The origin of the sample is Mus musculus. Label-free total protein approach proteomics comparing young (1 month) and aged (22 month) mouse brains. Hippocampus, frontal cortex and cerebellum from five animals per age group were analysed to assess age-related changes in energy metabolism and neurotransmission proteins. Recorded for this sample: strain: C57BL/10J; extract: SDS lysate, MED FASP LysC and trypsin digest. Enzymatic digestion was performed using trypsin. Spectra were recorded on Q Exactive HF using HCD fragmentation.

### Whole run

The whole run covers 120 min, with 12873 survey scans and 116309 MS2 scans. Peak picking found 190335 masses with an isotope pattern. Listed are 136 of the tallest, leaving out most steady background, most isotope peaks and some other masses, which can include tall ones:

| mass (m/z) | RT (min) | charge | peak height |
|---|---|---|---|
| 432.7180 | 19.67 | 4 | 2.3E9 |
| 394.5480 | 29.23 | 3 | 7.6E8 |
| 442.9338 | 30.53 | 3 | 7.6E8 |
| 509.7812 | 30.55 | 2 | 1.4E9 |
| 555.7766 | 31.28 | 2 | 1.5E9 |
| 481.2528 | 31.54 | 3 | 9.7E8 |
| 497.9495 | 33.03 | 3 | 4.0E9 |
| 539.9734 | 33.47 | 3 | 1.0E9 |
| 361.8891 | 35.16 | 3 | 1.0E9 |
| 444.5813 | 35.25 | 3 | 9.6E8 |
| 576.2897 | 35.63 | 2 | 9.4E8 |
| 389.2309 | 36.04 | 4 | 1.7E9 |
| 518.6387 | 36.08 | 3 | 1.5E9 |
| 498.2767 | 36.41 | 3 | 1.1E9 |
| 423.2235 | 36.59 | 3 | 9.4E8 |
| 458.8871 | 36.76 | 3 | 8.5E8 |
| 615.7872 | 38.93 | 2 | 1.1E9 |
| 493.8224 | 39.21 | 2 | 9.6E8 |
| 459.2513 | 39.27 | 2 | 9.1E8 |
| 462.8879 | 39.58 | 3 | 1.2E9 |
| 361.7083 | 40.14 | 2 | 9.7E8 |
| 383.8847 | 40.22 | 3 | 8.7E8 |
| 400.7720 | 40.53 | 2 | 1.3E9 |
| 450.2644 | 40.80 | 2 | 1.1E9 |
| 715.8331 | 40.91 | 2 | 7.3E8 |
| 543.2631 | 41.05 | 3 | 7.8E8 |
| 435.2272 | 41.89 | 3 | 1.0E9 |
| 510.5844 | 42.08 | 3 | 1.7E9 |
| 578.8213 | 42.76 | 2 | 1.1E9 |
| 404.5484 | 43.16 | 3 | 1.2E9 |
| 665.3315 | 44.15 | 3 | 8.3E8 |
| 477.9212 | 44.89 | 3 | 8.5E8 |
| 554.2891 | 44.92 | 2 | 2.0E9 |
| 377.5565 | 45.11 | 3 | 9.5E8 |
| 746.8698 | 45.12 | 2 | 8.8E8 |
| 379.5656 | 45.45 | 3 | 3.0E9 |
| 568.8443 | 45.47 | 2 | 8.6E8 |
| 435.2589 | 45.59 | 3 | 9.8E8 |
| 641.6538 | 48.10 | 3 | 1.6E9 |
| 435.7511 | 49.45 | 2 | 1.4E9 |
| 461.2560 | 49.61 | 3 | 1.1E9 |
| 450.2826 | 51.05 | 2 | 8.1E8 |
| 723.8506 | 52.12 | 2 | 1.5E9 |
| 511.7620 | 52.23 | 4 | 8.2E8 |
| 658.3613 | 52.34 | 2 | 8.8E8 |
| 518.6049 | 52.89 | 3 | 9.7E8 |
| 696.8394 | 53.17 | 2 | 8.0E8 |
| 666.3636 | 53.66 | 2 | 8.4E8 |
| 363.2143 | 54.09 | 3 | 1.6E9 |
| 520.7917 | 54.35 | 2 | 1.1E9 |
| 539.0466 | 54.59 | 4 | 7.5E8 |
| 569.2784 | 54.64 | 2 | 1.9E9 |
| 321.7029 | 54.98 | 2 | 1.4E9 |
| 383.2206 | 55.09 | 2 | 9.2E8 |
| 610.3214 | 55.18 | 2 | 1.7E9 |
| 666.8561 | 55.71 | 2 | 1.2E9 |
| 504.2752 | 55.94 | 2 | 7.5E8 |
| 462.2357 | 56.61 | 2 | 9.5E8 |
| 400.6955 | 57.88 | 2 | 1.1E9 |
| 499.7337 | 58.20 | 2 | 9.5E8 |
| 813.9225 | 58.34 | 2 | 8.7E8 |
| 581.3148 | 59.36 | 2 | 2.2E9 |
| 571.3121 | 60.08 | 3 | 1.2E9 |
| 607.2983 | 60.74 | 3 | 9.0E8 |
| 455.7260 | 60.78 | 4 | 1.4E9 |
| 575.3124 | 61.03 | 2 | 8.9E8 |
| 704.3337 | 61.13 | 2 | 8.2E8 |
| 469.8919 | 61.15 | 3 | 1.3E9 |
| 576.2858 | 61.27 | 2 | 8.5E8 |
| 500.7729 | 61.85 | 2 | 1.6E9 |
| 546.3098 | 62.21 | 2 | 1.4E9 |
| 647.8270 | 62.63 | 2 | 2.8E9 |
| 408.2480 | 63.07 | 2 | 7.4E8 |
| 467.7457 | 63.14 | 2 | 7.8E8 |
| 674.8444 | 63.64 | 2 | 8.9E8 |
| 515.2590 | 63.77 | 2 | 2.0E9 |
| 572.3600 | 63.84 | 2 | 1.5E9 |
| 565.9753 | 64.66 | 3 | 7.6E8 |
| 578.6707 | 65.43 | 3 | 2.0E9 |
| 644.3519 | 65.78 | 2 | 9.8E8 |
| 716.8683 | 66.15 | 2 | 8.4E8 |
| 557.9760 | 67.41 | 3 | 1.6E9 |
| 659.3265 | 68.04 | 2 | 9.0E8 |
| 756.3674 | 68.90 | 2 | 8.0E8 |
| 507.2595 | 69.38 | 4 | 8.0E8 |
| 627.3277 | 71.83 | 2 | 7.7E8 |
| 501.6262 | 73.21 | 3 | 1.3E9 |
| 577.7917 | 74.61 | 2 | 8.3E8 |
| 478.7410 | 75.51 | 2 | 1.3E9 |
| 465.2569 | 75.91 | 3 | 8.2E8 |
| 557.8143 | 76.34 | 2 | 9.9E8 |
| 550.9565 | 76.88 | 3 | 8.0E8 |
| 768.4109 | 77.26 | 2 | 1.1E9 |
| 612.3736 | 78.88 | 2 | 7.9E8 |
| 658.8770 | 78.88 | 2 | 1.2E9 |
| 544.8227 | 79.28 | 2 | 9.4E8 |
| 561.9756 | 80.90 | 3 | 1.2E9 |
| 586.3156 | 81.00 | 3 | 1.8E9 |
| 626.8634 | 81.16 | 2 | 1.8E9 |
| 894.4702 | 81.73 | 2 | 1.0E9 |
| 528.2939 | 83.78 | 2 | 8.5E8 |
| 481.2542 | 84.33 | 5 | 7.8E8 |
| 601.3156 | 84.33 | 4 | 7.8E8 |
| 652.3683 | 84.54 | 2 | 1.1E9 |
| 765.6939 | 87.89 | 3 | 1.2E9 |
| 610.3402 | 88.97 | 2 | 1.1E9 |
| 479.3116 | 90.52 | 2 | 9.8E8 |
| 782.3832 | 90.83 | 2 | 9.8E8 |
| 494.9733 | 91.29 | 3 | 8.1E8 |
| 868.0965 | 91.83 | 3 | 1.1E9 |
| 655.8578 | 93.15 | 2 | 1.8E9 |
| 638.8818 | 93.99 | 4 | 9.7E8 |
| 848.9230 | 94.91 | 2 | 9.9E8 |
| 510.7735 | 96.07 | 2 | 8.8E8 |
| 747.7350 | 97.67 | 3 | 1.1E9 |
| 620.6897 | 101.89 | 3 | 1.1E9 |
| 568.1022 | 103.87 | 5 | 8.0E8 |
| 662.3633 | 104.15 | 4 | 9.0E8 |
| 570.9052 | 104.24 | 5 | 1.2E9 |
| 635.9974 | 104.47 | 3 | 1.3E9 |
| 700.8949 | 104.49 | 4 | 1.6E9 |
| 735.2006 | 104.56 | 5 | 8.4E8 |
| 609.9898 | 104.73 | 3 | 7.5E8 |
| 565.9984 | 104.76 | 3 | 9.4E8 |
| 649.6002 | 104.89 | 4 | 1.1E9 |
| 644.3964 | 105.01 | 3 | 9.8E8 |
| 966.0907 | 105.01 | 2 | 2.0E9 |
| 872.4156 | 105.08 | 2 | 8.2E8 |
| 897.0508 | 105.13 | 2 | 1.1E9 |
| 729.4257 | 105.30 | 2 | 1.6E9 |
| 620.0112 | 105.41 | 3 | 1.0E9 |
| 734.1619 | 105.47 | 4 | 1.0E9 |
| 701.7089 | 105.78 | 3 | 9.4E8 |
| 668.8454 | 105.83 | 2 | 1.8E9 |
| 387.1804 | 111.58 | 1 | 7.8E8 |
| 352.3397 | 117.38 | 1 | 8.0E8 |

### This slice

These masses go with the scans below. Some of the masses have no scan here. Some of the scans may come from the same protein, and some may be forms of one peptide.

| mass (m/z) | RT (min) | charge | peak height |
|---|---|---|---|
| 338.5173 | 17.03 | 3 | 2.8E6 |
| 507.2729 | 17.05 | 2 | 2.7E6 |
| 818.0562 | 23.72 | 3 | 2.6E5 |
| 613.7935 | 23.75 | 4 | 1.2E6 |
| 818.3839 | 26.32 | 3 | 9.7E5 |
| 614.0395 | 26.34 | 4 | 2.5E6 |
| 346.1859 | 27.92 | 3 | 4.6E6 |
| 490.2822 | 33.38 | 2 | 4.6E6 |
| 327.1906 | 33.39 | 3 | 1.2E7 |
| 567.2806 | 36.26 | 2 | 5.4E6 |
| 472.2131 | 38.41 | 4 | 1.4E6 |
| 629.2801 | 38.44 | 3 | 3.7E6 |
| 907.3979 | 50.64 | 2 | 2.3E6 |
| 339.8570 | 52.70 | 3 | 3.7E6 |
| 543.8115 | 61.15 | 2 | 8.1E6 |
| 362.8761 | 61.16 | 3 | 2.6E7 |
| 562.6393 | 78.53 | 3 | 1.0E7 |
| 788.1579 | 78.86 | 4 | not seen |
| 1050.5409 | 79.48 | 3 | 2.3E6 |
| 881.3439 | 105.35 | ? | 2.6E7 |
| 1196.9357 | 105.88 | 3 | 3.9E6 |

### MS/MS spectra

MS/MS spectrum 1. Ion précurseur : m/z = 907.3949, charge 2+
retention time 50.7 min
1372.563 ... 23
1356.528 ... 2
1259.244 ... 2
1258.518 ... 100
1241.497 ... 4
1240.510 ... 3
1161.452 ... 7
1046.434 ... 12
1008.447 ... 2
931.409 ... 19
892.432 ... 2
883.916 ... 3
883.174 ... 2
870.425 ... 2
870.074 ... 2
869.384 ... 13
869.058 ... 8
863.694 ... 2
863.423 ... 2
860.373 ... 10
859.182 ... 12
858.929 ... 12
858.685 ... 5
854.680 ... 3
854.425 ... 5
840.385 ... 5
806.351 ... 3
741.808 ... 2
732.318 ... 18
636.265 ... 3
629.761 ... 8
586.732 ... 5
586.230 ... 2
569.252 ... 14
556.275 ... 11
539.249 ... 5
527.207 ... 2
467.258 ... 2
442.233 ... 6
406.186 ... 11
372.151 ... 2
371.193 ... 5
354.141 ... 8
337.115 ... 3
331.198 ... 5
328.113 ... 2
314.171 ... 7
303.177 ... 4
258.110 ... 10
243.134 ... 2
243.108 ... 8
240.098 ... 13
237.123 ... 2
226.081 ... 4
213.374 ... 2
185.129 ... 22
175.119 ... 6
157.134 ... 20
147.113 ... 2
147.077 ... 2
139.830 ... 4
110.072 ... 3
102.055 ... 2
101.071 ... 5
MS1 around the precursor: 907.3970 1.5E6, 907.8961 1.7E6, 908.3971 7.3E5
Interpretation: ALEQNPDDAQYYCQR (very strong)
Peak annotations: {"Q immonium": 101.071, "E immonium": 102.055, "a2": 157.134, "y1": 175.119, "b2": 185.129, "internal EQ-H2O": 240.098, "internal QN": 243.108, "internal LE": 243.134, "internal EQ": 258.110, "y2": 303.177, "b3": 314.171, "internal PDD": 328.113, "internal EQN-H2O": 354.141, "internal LEQ": 371.193, "internal EQN": 372.151, "y3": 406.186, "b4": 442.233, "internal PDDAQ": 527.207, "b5-NH3": 539.249, "b5": 556.275, "y4": 569.252, "y10++": 629.761, "y5": 732.318, "y12-H2O++": 741.808, "y6": 860.373, "y7": 931.409, "y8": 1046.434, "y9": 1161.452, "y10-H2O": 1240.510, "y10-NH3": 1241.497, "y10": 1258.518, "y11": 1372.563}

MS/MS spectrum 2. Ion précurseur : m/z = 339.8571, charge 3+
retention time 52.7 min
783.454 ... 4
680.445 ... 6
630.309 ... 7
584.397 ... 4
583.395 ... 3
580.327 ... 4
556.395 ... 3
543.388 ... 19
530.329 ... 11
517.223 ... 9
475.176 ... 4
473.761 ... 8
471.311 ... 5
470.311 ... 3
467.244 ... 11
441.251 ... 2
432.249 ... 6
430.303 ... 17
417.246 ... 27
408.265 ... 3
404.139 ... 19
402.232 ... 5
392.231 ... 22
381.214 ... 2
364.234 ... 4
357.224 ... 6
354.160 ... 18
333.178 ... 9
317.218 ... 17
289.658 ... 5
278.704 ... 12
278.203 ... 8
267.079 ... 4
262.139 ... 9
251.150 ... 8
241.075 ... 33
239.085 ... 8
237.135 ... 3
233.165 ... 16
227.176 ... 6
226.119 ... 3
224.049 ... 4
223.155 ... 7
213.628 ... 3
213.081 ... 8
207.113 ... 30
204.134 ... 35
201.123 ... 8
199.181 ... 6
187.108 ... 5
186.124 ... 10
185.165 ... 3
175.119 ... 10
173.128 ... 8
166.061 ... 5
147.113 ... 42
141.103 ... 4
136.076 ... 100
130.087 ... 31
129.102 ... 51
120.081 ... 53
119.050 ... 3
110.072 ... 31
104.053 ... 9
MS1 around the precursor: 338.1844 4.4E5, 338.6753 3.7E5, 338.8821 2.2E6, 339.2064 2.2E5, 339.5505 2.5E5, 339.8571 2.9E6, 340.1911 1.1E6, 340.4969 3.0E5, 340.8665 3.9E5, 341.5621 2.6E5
Interpretation: AYCHILLGK (very strong)
Peak annotations: {"H immonium": 110.072, "y1-H2O": 129.102, "y1-NH3": 130.087, "Y immonium": 136.076, "y1": 147.113, "y2-H2O": 186.124, "y2-NH3": 187.108, "internal IL-CO": 199.181, "y2": 204.134, "a2": 207.113, "internal CH-CO": 213.081, "internal HI-CO": 223.155, "internal IL": 227.176, "internal YC-CO": 239.085, "internal CH": 241.075, "internal HI": 251.150, "internal YC": 267.079, "y3": 317.218, "internal CHI": 354.160, "internal HIL": 364.234, "y7++": 392.231, "internal YCH": 404.139, "y4": 430.303, "internal CHIL": 467.244, "y8++": 473.761, "b4": 475.176, "internal YCHI": 517.223, "y5": 543.388, "y6": 680.445, "y7": 783.454}
Probable second peptide in the scan: SLRLLVADK/3 at m/z 338.88, with b2 201.123, y2 262.139, y3 333.178, b3 357.224, b4 470.311, b5 583.395

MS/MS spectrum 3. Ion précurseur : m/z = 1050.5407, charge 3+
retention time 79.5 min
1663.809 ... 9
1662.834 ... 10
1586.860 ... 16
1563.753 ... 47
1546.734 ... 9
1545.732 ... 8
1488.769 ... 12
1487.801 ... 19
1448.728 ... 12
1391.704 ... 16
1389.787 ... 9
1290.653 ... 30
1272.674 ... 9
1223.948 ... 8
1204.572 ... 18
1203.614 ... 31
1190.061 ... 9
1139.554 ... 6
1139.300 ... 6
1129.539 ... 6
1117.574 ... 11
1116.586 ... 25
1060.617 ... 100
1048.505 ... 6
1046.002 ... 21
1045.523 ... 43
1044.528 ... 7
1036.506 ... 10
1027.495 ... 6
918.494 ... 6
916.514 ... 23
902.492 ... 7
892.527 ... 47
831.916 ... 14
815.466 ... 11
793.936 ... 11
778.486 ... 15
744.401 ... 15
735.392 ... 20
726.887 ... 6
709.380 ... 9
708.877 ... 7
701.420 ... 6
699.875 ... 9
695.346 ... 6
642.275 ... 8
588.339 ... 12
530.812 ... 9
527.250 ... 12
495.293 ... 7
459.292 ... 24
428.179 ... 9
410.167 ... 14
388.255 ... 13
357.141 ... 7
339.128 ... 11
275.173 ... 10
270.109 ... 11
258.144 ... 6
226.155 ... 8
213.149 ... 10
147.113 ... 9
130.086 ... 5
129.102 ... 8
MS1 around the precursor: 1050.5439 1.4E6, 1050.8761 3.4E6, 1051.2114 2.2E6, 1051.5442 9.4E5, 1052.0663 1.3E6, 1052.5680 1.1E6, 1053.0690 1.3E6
Interpretation: KPTPIQLNPAPDGSAVN(+0.98)GTSSAETNLEALQK (very strong)
Peak annotations: {"y1-H2O": 129.102, "y1-NH3": 130.086, "y1": 147.113, "b2": 226.155, "y2-NH3": 258.144, "internal PDG": 270.109, "y2": 275.173, "internal PDGS": 357.141, "y3": 388.255, "internal PDGSA": 428.179, "y4": 459.292, "b9++": 495.293, "internal PDGSAV": 527.250, "b10++": 530.812, "y5": 588.339, "b14-H2O++": 699.875, "y6": 701.420, "b14++": 708.877, "b14++ M+1": 709.380, "b15-H2O++": 735.392, "b15++": 744.401, "b7": 778.486, "b16++": 793.936, "y7": 815.466, "y16++": 831.916, "b8": 892.527, "y8": 916.514, "y21-H2O++": 1036.506, "p-H2O+++": 1044.528, "b10": 1060.617, "y10": 1116.586, "y23++": 1129.539, "y11": 1203.614, "b12": 1272.674, "y12": 1290.653, "y13": 1391.704, "y14": 1448.728, "b15": 1487.801, "y15-H2O": 1545.732, "y15-NH3": 1546.734, "y15": 1563.753, "b16": 1586.860, "y16": 1662.834}

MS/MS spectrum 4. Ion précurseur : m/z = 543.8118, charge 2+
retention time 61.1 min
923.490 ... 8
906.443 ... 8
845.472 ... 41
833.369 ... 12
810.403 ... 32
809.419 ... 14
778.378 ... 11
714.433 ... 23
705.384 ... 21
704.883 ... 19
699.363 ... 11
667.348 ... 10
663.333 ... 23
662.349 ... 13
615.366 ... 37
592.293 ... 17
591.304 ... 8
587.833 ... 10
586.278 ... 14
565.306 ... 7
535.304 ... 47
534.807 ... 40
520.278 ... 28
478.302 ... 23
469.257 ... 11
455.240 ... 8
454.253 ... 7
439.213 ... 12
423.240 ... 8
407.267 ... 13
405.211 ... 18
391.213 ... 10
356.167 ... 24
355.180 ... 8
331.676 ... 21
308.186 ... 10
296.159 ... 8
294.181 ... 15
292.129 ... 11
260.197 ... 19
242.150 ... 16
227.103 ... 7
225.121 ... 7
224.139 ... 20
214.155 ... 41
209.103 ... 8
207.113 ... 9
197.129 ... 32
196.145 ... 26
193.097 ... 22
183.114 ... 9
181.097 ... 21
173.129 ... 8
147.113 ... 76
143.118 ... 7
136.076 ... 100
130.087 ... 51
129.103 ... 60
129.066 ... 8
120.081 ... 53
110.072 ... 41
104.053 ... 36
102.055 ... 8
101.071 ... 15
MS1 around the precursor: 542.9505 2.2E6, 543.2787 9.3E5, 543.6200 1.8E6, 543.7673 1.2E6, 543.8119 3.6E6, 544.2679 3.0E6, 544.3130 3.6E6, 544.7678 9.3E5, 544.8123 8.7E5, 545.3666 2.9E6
Interpretation: QLMVHAFIK (very strong)
Peak annotations: {"a1": 101.071, "M immonium": 104.053, "H immonium": 110.072, "F immonium": 120.081, "y1-H2O": 129.103, "y1-NH3": 130.087, "y1": 147.113, "internal HA": 209.103, "a2": 214.155, "b2-H2O": 224.139, "b2-NH3": 225.121, "b2": 242.150, "y2": 260.197, "b5-H2O++": 296.159, "y5++": 308.186, "b6-H2O++": 331.676, "b3-H2O": 355.180, "b3-NH3": 356.167, "b7-H2O++": 405.211, "y3": 407.267, "y7++": 423.240, "internal MVHA": 439.213, "b4-H2O": 454.253, "internal VHAF": 455.240, "internal HAFI": 469.257, "y4": 478.302, "p-H2O++": 534.807, "p-NH3++": 535.304, "b5-H2O": 591.304, "b5-NH3": 592.293, "y5": 615.366, "b6-H2O": 662.349, "b6-NH3": 663.333, "y6": 714.433, "b7-H2O": 809.419, "b7-NH3": 810.403, "y7": 845.472, "b8-NH3": 923.490}

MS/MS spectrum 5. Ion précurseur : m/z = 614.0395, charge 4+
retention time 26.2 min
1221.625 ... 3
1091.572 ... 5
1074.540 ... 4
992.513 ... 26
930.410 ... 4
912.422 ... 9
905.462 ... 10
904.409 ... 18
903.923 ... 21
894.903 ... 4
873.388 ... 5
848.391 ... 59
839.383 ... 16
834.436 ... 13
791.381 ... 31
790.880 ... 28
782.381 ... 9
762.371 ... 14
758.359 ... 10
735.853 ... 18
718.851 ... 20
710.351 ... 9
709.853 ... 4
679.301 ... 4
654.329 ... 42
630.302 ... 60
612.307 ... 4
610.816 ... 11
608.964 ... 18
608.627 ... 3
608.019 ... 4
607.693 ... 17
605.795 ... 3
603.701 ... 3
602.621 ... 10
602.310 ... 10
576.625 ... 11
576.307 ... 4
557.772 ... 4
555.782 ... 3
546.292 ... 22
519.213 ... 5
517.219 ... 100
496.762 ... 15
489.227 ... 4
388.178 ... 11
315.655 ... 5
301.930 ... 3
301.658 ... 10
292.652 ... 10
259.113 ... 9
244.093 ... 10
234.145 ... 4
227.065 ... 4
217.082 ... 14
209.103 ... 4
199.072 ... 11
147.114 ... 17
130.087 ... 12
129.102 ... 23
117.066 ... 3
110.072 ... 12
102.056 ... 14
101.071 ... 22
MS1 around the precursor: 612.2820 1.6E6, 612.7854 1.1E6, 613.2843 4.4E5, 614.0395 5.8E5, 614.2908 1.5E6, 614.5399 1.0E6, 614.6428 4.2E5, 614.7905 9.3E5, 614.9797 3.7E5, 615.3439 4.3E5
Interpretation: RCQEIQN(+0.98)GSESEVSASQRTQSK (very strong)
Peak annotations: {"Q immonium": 101.071, "E immonium": 102.056, "y1-H2O": 129.102, "y1-NH3": 130.087, "y1": 147.114, "internal SE-H2O": 199.072, "internal SE": 217.082, "y2": 234.145, "internal QN(+0.98)": 244.093, "b4++": 259.113, "b5++": 315.655, "b3": 388.178, "a4": 489.227, "y9++": 496.762, "b4": 517.219, "y10++": 546.292, "a5": 602.310, "y11++": 610.816, "b5": 630.302, "y12++": 654.329, "y13-H2O++": 709.853, "y13++": 718.851, "b6": 758.359, "y14++": 762.371, "y15++": 790.880, "y15++ M+1": 791.381, "y7": 834.436, "y16-H2O++": 839.383, "y16++": 848.391, "b7": 873.388, "y17++": 912.422, "b8": 930.410, "y9": 992.513, "y10-NH3": 1074.540, "y10": 1091.572}

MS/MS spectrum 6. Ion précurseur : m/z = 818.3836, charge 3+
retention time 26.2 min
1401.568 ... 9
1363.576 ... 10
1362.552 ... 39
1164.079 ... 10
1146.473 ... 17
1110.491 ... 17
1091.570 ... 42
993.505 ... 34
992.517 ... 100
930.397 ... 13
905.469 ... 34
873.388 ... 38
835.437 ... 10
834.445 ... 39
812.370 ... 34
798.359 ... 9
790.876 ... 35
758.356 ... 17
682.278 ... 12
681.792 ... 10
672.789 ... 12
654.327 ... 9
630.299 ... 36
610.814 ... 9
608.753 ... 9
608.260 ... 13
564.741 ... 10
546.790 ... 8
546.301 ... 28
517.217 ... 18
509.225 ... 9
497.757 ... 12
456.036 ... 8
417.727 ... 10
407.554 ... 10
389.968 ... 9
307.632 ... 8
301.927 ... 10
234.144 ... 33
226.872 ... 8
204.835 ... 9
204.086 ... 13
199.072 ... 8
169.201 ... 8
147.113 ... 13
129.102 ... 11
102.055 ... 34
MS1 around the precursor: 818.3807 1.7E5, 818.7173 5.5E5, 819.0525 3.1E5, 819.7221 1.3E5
The same neutral mass as scan 5, in a different charge state and at about the same time. The peaks in common include that scan's y2, y7, y9, y10, y10++, y11++, y12++ and y15++.
Interpretation: RCQEIQN(+0.98)GSESEVSASQRTQSK (very strong)
Peak annotations: {"E immonium": 102.055, "y1-H2O": 129.102, "y1": 147.113, "y2": 234.144, "y7++": 417.727, "b9++": 509.225, "b4": 517.217, "y10++": 546.301, "b10-H2O++": 564.741, "b11-H2O++": 608.260, "b11-NH3++": 608.753, "y11++": 610.814, "b5": 630.299, "y12++": 654.327, "b12-H2O++": 672.789, "b12++": 681.792, "b6": 758.356, "y15++": 790.876, "p-H2O+++": 812.370, "y7": 834.445, "b7": 873.388, "y8": 905.469, "b8": 930.397, "y9": 992.517, "y10": 1091.570, "b20++": 1110.491, "b10": 1146.473, "b12": 1362.552}

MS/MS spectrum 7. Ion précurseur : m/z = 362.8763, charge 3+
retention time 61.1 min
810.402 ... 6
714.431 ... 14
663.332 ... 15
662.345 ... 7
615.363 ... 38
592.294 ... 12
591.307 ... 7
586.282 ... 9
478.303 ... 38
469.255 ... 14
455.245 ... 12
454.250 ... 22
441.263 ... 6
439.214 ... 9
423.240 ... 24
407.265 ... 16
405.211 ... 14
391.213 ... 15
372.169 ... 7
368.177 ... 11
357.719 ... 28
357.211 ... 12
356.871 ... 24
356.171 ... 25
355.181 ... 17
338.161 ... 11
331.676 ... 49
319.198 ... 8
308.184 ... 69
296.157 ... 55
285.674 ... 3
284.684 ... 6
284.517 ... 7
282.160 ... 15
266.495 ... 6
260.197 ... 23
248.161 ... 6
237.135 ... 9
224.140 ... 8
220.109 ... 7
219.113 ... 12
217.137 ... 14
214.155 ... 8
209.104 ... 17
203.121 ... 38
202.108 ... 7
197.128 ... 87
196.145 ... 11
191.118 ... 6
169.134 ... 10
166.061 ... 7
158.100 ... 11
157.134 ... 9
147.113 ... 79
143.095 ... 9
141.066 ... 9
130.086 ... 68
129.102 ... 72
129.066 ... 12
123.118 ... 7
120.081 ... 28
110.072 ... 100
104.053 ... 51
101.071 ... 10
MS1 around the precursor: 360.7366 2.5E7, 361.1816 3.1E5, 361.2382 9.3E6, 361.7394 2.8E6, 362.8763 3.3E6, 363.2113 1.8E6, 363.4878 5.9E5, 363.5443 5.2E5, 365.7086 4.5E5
The same neutral mass as scan 4, in a different charge state and at about the same time. Shared peaks include scan 4's y1, y2, y3, y4, y5, y5++, y6 and y7++.
Interpretation: QLMVHAFIK (very strong)
Peak annotations: {"a1": 101.071, "M immonium": 104.053, "H immonium": 110.072, "F immonium": 120.081, "y1-H2O": 129.102, "y1-NH3": 130.086, "y1": 147.113, "internal AF-CO": 191.118, "internal HA": 209.104, "a2": 214.155, "internal AF": 219.113, "b2-H2O": 224.140, "internal VH": 237.135, "y2": 260.197, "b5-H2O++": 296.157, "y5++": 308.184, "b6-H2O++": 331.676, "b3-H2O": 355.181, "internal HAF": 356.171, "p-H2O+++": 356.871, "y6++": 357.719, "internal MVH": 368.177, "b7-H2O++": 405.211, "y3": 407.265, "y7++": 423.240, "internal MVHA": 439.214, "b4-H2O": 454.250, "internal HAFI": 469.255, "y4": 478.303, "b5-H2O": 591.307, "b5-NH3": 592.294, "y5": 615.363, "b6-H2O": 662.345, "b6-NH3": 663.332, "y6": 714.431, "b7-NH3": 810.402}

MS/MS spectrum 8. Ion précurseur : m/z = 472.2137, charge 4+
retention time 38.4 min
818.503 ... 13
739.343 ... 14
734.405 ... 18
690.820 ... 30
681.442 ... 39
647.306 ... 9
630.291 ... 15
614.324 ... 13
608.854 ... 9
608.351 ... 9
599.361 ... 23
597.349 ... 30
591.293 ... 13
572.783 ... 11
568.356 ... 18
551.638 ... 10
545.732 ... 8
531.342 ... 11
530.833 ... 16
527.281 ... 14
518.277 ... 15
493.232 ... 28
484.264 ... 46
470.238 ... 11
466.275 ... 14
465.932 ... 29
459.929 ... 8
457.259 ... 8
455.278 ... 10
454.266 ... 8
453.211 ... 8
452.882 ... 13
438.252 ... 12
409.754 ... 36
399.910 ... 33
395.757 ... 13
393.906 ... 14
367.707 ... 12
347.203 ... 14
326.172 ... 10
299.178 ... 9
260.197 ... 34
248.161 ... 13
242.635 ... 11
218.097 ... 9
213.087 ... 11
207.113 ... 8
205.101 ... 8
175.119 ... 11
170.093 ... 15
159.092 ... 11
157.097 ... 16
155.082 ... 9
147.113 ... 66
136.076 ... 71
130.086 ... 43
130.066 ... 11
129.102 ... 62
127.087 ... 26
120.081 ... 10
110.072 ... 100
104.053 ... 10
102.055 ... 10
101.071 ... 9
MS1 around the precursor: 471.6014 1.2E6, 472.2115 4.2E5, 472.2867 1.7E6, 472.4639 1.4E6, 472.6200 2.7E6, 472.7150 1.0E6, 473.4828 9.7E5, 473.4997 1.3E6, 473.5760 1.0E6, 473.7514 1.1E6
Interpretation: NMYPSSSHYTRNWDK (strong)
Peak annotations: {"M immonium": 104.053, "H immonium": 110.072, "y1-H2O": 129.102, "y1-NH3": 130.086, "Y immonium": 136.076, "y1": 147.113, "W immonium": 159.092, "a2": 218.097, "y12+++": 493.232, "y10++": 647.306, "y11++": 690.820, "y12++": 739.343}
Probable second peptide in the scan: GRLQILHIHTAR/3 at m/z 472.29, with y1 175.119, y3 347.203, y4 484.264, b5 568.356, y5 597.349, b6 681.442, y6 734.405, b7 818.503

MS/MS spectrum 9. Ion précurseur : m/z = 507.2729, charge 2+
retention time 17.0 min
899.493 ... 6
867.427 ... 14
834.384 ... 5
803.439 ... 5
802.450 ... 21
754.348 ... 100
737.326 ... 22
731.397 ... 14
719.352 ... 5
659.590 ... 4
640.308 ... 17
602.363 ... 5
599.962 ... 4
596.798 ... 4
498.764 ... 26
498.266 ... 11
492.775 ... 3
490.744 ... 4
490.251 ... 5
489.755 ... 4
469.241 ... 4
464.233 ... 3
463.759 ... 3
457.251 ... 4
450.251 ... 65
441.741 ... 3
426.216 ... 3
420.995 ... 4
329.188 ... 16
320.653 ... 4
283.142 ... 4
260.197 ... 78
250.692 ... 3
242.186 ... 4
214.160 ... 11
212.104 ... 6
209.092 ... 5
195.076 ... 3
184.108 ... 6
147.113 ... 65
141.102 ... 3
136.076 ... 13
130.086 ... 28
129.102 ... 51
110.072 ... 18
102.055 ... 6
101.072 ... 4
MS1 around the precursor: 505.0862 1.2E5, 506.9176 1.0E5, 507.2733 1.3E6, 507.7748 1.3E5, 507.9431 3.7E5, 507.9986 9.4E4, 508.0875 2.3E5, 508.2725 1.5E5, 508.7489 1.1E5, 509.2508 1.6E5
Interpretation: NPAERADLK (very strong)
Peak annotations: {"E immonium": 102.055, "y1-H2O": 129.102, "y1-NH3": 130.086, "y1": 147.113, "a2": 184.108, "b2-NH3": 195.076, "b2": 212.104, "y2-H2O": 242.186, "y2": 260.197, "b3": 283.142, "y8-NH3++": 441.741, "y8++": 450.251, "p-H2O++": 498.266, "p-NH3++": 498.764, "y5": 602.363, "internal PAERAD": 640.308, "y6": 731.397, "b7-NH3": 737.326, "b7": 754.348, "y7": 802.450, "b8": 867.427, "y8": 899.493}

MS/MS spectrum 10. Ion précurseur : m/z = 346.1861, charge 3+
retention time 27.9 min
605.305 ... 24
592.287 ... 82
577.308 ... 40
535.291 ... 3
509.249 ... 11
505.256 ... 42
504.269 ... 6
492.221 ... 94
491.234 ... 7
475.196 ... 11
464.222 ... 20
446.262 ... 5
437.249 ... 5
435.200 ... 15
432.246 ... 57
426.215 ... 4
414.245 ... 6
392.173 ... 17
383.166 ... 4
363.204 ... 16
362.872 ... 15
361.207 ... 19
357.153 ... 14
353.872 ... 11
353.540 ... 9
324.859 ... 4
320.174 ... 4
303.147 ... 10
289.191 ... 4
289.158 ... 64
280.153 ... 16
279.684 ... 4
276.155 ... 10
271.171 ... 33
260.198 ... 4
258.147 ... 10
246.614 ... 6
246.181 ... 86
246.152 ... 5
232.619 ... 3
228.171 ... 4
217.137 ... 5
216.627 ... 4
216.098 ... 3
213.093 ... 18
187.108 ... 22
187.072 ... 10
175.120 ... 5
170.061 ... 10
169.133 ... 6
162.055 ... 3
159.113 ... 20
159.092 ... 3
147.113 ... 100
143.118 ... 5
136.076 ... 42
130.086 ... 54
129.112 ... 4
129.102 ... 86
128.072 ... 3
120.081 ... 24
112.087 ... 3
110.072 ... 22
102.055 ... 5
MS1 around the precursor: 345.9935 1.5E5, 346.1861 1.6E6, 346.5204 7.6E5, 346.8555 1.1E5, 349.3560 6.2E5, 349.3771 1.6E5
Interpretation: YRDGIADVK (very strong)
Peak annotations: {"R-NH3 immonium": 112.087, "y1-H2O": 129.102, "R immonium": 129.112, "y1-NH3": 130.086, "Y immonium": 136.076, "y1": 147.113, "internal AD": 187.072, "y4++": 216.627, "y2-H2O": 228.171, "y2": 246.181, "b4++": 246.614, "b2-NH3": 303.147, "b2": 320.174, "y3": 361.207, "y4": 432.246, "b3": 435.200, "b4-NH3": 475.196, "b4": 492.221, "a5": 577.308, "b5": 605.305}

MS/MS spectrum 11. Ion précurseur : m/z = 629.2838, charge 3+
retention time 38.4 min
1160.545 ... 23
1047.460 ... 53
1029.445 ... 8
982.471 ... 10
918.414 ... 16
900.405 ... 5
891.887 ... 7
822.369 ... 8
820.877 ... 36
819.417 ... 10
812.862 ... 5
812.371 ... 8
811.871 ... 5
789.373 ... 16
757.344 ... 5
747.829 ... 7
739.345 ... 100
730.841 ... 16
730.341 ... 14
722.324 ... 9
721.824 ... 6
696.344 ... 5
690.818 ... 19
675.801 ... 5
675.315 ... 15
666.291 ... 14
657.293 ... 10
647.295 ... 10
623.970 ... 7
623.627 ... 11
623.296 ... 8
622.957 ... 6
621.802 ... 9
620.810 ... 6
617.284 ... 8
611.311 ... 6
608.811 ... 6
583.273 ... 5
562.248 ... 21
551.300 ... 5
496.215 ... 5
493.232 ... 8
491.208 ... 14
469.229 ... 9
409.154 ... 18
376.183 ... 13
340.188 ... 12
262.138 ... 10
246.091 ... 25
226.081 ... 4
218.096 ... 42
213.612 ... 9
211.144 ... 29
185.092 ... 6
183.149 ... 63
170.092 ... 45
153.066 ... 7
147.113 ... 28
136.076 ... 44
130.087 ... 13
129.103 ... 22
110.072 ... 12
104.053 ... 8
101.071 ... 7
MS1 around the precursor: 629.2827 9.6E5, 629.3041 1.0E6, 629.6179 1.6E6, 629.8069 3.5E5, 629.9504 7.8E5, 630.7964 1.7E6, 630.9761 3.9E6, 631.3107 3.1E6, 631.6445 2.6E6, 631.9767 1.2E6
The same neutral mass as scan 8, in a different charge state and at about the same time. Shared peaks include that scan's y1, y11++, y12++ and y12+++.
Interpretation: NMYPSSSHYTRNWDK (very strong)
Peak annotations: {"M immonium": 104.053, "H immonium": 110.072, "y1-H2O": 129.103, "y1-NH3": 130.087, "Y immonium": 136.076, "y1": 147.113, "internal PS": 185.092, "a2": 218.096, "b2": 246.091, "y2": 262.138, "b3": 409.154, "y12+++": 493.232, "internal PSSSH": 496.215, "y11++": 690.818, "y12-H2O++": 730.341, "y12-H2O++ M+1": 730.841, "y12++": 739.345, "y13-H2O++": 811.871, "y13-H2O++ M+1": 812.371, "y6": 819.417, "y13++": 820.877, "y7": 982.471}

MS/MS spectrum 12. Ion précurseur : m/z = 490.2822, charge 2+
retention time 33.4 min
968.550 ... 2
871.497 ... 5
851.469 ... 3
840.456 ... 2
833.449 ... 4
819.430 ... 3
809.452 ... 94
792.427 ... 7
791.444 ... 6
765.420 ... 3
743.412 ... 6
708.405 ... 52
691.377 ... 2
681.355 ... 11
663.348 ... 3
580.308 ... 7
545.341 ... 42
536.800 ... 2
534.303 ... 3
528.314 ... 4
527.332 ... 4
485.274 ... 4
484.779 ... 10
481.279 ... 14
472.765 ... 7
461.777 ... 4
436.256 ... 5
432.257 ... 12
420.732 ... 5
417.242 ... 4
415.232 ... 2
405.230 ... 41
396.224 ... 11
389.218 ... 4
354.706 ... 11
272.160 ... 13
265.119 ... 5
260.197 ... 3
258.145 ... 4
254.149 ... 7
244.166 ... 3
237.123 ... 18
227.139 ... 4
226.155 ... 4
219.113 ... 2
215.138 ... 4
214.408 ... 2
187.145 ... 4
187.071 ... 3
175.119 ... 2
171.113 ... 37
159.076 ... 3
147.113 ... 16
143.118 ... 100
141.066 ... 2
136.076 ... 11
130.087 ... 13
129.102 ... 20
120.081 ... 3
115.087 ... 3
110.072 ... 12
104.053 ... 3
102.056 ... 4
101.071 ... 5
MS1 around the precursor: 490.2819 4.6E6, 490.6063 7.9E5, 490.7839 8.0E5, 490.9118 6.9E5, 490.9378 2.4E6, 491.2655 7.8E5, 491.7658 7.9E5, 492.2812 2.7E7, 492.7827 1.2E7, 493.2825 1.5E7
Interpretation: GLTYLREK (very strong)
Peak annotations: {"E immonium": 102.056, "y1-H2O": 129.102, "y1-NH3": 130.087, "Y immonium": 136.076, "a2": 143.118, "y1": 147.113, "b2": 171.113, "internal LT-CO": 187.145, "internal LT": 215.138, "internal TY-CO": 237.123, "a3": 244.166, "b3-H2O": 254.149, "y2-H2O": 258.145, "internal TY": 265.119, "b3": 272.160, "y5++": 354.706, "y6-H2O++": 396.224, "y6++": 405.230, "y3-NH3": 415.232, "y3": 432.257, "y7++": 461.777, "p-H2O++": 481.279, "y4-H2O": 527.332, "y4-NH3": 528.314, "internal TYLR": 534.303, "y4": 545.341, "y5-NH3": 691.377, "y5": 708.405, "y6-H2O": 791.444, "y6-NH3": 792.427, "y6": 809.452, "b7": 833.449}

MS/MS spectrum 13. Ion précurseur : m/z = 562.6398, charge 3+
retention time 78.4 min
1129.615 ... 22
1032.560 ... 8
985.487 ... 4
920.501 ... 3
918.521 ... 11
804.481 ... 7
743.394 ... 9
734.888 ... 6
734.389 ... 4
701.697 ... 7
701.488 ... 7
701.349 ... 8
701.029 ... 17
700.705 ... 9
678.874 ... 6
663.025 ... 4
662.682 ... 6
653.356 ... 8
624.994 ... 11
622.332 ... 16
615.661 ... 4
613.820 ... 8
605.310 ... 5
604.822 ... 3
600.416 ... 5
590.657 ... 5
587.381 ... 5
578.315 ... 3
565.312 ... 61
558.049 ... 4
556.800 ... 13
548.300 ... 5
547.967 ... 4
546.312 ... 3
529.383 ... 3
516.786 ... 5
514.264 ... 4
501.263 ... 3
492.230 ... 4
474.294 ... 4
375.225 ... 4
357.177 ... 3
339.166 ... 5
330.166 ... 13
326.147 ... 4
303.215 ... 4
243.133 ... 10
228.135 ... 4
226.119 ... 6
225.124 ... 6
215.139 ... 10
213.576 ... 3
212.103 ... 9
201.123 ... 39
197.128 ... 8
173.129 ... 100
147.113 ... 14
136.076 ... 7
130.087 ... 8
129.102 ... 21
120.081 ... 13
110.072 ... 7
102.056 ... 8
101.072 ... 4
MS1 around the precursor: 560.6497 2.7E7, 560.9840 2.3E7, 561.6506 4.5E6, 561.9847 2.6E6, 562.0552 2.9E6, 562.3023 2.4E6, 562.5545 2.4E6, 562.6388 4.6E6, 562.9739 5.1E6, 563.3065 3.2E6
Interpretation: SLELNPNNCTALLRK (very strong)
Peak annotations: {"E immonium": 102.056, "y1-H2O": 129.102, "y1-NH3": 130.087, "y1": 147.113, "a2": 173.129, "b2": 201.123, "internal NP": 212.103, "internal LE-CO": 215.139, "internal LE-H2O": 225.124, "internal LN": 228.135, "internal LE": 243.133, "y2": 303.215, "internal NPN": 326.147, "b3": 330.166, "internal ELN-H2O": 339.166, "internal ELN": 357.177, "y9++": 516.786, "y4": 529.383, "y10-NH3++": 556.800, "y10++": 565.312, "y5": 600.416, "y11-NH3++": 613.820, "y11++": 622.332, "y12++": 678.874, "y13-H2O++": 734.389, "y13-NH3++": 734.888, "y13++": 743.394, "y7": 804.481, "y8": 918.521, "y9": 1032.560, "y10": 1129.615}

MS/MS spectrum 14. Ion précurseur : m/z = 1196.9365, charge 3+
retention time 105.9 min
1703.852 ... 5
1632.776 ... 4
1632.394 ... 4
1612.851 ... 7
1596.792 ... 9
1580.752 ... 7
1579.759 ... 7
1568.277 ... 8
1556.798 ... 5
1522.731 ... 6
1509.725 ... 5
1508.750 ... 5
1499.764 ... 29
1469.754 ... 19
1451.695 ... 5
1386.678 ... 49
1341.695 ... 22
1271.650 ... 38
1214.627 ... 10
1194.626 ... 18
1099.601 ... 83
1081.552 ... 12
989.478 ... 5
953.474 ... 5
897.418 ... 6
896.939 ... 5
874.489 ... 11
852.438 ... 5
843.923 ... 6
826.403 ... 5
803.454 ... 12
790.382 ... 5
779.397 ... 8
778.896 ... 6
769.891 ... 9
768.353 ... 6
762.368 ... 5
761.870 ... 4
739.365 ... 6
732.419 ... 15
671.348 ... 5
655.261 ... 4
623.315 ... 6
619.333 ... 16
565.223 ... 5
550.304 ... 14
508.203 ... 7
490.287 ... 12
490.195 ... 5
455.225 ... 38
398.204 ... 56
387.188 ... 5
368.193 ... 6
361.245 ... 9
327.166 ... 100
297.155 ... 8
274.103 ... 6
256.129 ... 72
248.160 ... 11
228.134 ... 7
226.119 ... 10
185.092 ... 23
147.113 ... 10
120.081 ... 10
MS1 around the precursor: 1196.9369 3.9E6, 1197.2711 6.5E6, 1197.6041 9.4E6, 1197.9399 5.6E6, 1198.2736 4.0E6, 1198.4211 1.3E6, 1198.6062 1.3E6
Interpretation: (+42.01)-AAAAAGPASSQRLFQSFSDALIDGDPQAALEELTK (very strong)
Peak annotations: {"F immonium": 120.081, "y1": 147.113, "b2": 185.092, "internal PQ": 226.119, "a3": 228.134, "y2": 248.160, "b3": 256.129, "internal SDA": 274.103, "internal PQA": 297.155, "b4": 327.166, "y3": 361.245, "internal PQAA": 368.193, "internal SDAL": 387.188, "b5": 398.204, "b6": 455.225, "y4": 490.287, "y10++": 550.304, "y5": 619.333, "b8": 623.315, "b14++": 671.348, "y6": 732.419, "b16-H2O++": 769.891, "b16++": 778.896, "b16++ M+1": 779.397, "y7": 803.454, "b17-NH3++": 843.923, "b17++": 852.438, "y8": 874.489, "y10": 1099.601, "b13": 1194.626, "y11": 1214.627, "y12": 1271.650, "b14": 1341.695, "y13": 1386.678, "b15": 1469.754, "y14": 1499.764, "b16": 1556.798, "y15": 1612.851, "b17": 1703.852}

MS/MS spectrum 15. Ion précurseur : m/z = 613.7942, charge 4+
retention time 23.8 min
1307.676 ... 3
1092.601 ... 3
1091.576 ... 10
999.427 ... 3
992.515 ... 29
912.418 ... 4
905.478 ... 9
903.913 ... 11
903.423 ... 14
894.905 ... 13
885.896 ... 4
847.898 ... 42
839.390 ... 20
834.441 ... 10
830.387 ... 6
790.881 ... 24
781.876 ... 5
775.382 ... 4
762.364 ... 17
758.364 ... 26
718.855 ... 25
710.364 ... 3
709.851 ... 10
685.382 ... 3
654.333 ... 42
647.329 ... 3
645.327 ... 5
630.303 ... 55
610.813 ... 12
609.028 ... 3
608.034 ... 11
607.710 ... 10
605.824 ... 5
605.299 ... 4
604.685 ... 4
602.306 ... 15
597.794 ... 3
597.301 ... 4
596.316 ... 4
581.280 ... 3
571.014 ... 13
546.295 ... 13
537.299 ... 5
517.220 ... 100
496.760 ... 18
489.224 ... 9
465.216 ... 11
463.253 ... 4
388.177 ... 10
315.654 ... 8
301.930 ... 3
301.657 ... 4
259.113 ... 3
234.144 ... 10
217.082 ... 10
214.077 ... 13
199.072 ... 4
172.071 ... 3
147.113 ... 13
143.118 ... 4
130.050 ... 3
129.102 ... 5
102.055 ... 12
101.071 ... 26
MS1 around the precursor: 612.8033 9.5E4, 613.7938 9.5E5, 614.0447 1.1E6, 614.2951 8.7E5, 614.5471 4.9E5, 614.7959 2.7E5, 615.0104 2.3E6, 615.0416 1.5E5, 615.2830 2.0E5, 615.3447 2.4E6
Compared with scan 5, the neutral mass is about 0.98 Da lighter. The peaks in common include scan 5's y9++, y10, y10++, y11++, y12++, y13++, y14++ and y15++. Moved by the same mass, divided by the ion's charge: that scan's y16++ to 847.898.
Interpretation: RCQEIQNGSESEVSASQRTQSK (very strong)
Peak annotations: {"Q immonium": 101.071, "E immonium": 102.055, "y1-H2O": 129.102, "y1": 147.113, "internal NG": 172.071, "internal SE-H2O": 199.072, "internal SE": 217.082, "y2": 234.144, "b4++": 259.113, "b5++": 315.654, "b3": 388.177, "y4": 463.253, "b8++": 465.216, "a4": 489.224, "y9++": 496.760, "b4": 517.220, "y10-H2O++": 537.299, "y10++": 546.295, "y11-NH3++": 602.306, "y11++": 610.813, "b5": 630.303, "y12-H2O++": 645.327, "y12++": 654.333, "y13-H2O++": 709.851, "y13++": 718.855, "b6": 758.364, "y14++": 762.364, "y15-H2O++": 781.876, "y15++": 790.881, "y7": 834.441, "y16-NH3++": 839.390, "y16++": 847.898, "y17-NH3++": 903.423, "y8": 905.478, "y9": 992.515, "b9-NH3": 999.427, "y10": 1091.576, "y12": 1307.676}

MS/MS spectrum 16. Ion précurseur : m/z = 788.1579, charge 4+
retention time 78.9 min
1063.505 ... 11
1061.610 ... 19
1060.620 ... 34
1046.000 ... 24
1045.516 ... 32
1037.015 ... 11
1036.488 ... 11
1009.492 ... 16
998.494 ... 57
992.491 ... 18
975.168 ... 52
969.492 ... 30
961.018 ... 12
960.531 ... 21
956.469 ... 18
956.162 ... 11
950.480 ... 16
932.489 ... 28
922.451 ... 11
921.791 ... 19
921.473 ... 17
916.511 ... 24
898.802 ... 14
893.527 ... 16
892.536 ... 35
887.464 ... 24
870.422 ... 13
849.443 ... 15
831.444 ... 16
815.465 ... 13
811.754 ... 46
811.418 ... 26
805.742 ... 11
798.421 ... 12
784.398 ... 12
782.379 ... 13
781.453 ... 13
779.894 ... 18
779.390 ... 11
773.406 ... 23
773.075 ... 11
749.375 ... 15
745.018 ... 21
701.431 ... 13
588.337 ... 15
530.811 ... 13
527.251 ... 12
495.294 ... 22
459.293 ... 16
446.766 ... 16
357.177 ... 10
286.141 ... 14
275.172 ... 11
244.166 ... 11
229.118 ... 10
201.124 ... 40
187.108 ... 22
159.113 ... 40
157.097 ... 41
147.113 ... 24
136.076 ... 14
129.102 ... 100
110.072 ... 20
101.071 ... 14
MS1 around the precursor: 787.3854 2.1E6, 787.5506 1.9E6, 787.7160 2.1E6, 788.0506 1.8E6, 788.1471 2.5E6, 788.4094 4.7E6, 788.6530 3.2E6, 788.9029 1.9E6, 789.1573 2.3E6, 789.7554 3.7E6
Same neutral mass as scan 3, in a different charge state. Recurring here: scan 3's b10, b10++, y1, y2, y4, y5, y7 and y8.
Interpretation: KPTPIQLNPAPDGSAVN(+0.98)GTSSAETNLEALQK (moderate)
Peak annotations: {"Q immonium": 101.071, "y1-H2O": 129.102, "y1": 147.113, "y2": 275.172, "internal AVN(+0.98)": 286.141, "internal NLE": 357.177, "b8++": 446.766, "y4": 459.293, "b9++": 495.294, "internal PDGSAV": 527.251, "b10++": 530.811, "y5": 588.337, "y15++": 782.379, "y7": 815.465, "b8": 892.536, "y8": 916.511, "b19-H2O++": 921.473, "y21-H2O++": 1036.488, "b10": 1060.620}

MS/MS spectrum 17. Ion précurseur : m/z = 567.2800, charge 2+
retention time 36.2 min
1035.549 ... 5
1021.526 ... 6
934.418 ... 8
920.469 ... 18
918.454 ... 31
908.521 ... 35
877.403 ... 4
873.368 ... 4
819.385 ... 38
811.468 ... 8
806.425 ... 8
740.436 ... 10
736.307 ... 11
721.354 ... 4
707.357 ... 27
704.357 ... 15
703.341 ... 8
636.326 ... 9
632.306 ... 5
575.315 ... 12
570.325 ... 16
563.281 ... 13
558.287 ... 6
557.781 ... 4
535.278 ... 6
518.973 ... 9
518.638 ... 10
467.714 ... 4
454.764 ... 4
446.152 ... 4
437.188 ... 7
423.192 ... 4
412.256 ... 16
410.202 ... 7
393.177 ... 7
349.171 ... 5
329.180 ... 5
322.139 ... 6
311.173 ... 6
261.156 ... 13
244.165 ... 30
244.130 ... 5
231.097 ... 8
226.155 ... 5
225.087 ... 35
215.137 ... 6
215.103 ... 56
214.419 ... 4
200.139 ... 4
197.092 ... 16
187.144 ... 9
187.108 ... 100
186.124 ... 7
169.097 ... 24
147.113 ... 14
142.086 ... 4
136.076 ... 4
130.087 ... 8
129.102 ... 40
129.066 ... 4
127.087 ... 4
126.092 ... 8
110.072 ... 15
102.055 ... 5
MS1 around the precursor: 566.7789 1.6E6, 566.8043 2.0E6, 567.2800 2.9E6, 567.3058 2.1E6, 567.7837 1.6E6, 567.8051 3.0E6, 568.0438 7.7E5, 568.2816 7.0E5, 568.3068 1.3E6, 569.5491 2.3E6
Interpretation: DVVDESNINK isolated at M+1 (strong)
Peak annotations: {"E immonium": 102.055, "y1-H2O": 129.102, "y1-NH3": 130.087, "y1": 147.113, "a2": 187.108, "b2-H2O": 197.092, "b2": 215.103, "y2-NH3": 244.130, "y2": 261.156, "internal DESN": 446.152, "y5-NH3": 558.287, "y5": 575.315, "y6": 704.357, "y7": 819.385, "y8": 918.454}

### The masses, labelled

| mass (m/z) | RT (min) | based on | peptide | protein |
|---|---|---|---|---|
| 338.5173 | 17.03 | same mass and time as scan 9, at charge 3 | NPAERADLK | Map2k1 (or a close relative) |
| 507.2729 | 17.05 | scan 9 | NPAERADLK | Map2k1 (or a close relative) |
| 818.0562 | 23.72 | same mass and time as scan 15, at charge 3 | RCQEIQNGSESEVSASQRTQSK | Sugt1 |
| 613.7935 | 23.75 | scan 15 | RCQEIQNGSESEVSASQRTQSK | Sugt1 |
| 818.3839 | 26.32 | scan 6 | RCQEIQN(+0.98)GSESEVSASQRTQSK | Sugt1 |
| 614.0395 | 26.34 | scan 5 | RCQEIQN(+0.98)GSESEVSASQRTQSK | Sugt1 |
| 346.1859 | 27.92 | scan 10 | YRDGIADVK | Sugt1 |
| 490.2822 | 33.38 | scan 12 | GLTYLREK | Map2k1 |
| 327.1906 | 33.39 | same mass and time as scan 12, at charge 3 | GLTYLREK | Map2k1 |
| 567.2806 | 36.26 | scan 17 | DVVDESNINK isolated at M+1 | - |
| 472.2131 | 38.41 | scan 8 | NMYPSSSHYTRNWDK | Sugt1 |
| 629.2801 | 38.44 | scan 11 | NMYPSSSHYTRNWDK | Sugt1 |
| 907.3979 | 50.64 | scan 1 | ALEQNPDDAQYYCQR | Sugt1 |
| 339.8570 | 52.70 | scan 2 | AYCHILLGK | Sugt1 |
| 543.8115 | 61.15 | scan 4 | QLMVHAFIK | Map2k1 |
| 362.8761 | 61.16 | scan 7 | QLMVHAFIK | Map2k1 |
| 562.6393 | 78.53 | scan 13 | SLELNPNNCTALLRK | Sugt1 |
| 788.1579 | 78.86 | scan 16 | KPTPIQLNPAPDGSAVN(+0.98)GTSSAETNLEALQK (uncertain) | Map2k1, if the peptide is right |
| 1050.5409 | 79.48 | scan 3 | KPTPIQLNPAPDGSAVN(+0.98)GTSSAETNLEALQK | Map2k1 |
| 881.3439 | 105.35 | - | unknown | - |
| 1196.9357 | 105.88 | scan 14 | (+42.01)-AAAAAGPASSQRLFQSFSDALIDGDPQAALEELTK | Sugt1 |

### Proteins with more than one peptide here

- Scans 1, 2, 5, 6, 8, 10, 11, 13, 14 and 15: 7 peptides of Protein SGT1 homolog (Sugt1, Q9CX34). These scans cover residues 2-69, 71-85, 121-142 and 246-260 of its 336 residues.
- Scans 3, 4, 7, 9 and 12: 4 peptides of Dual specificity mitogen-activated protein kinase kinase 1 (Map2k1, P31938). These scans cover residues 5-35, 176-183 and 345-362 of its 393 residues. 1 of the peptides could also come from a close relative. Scan 16 may belong here too.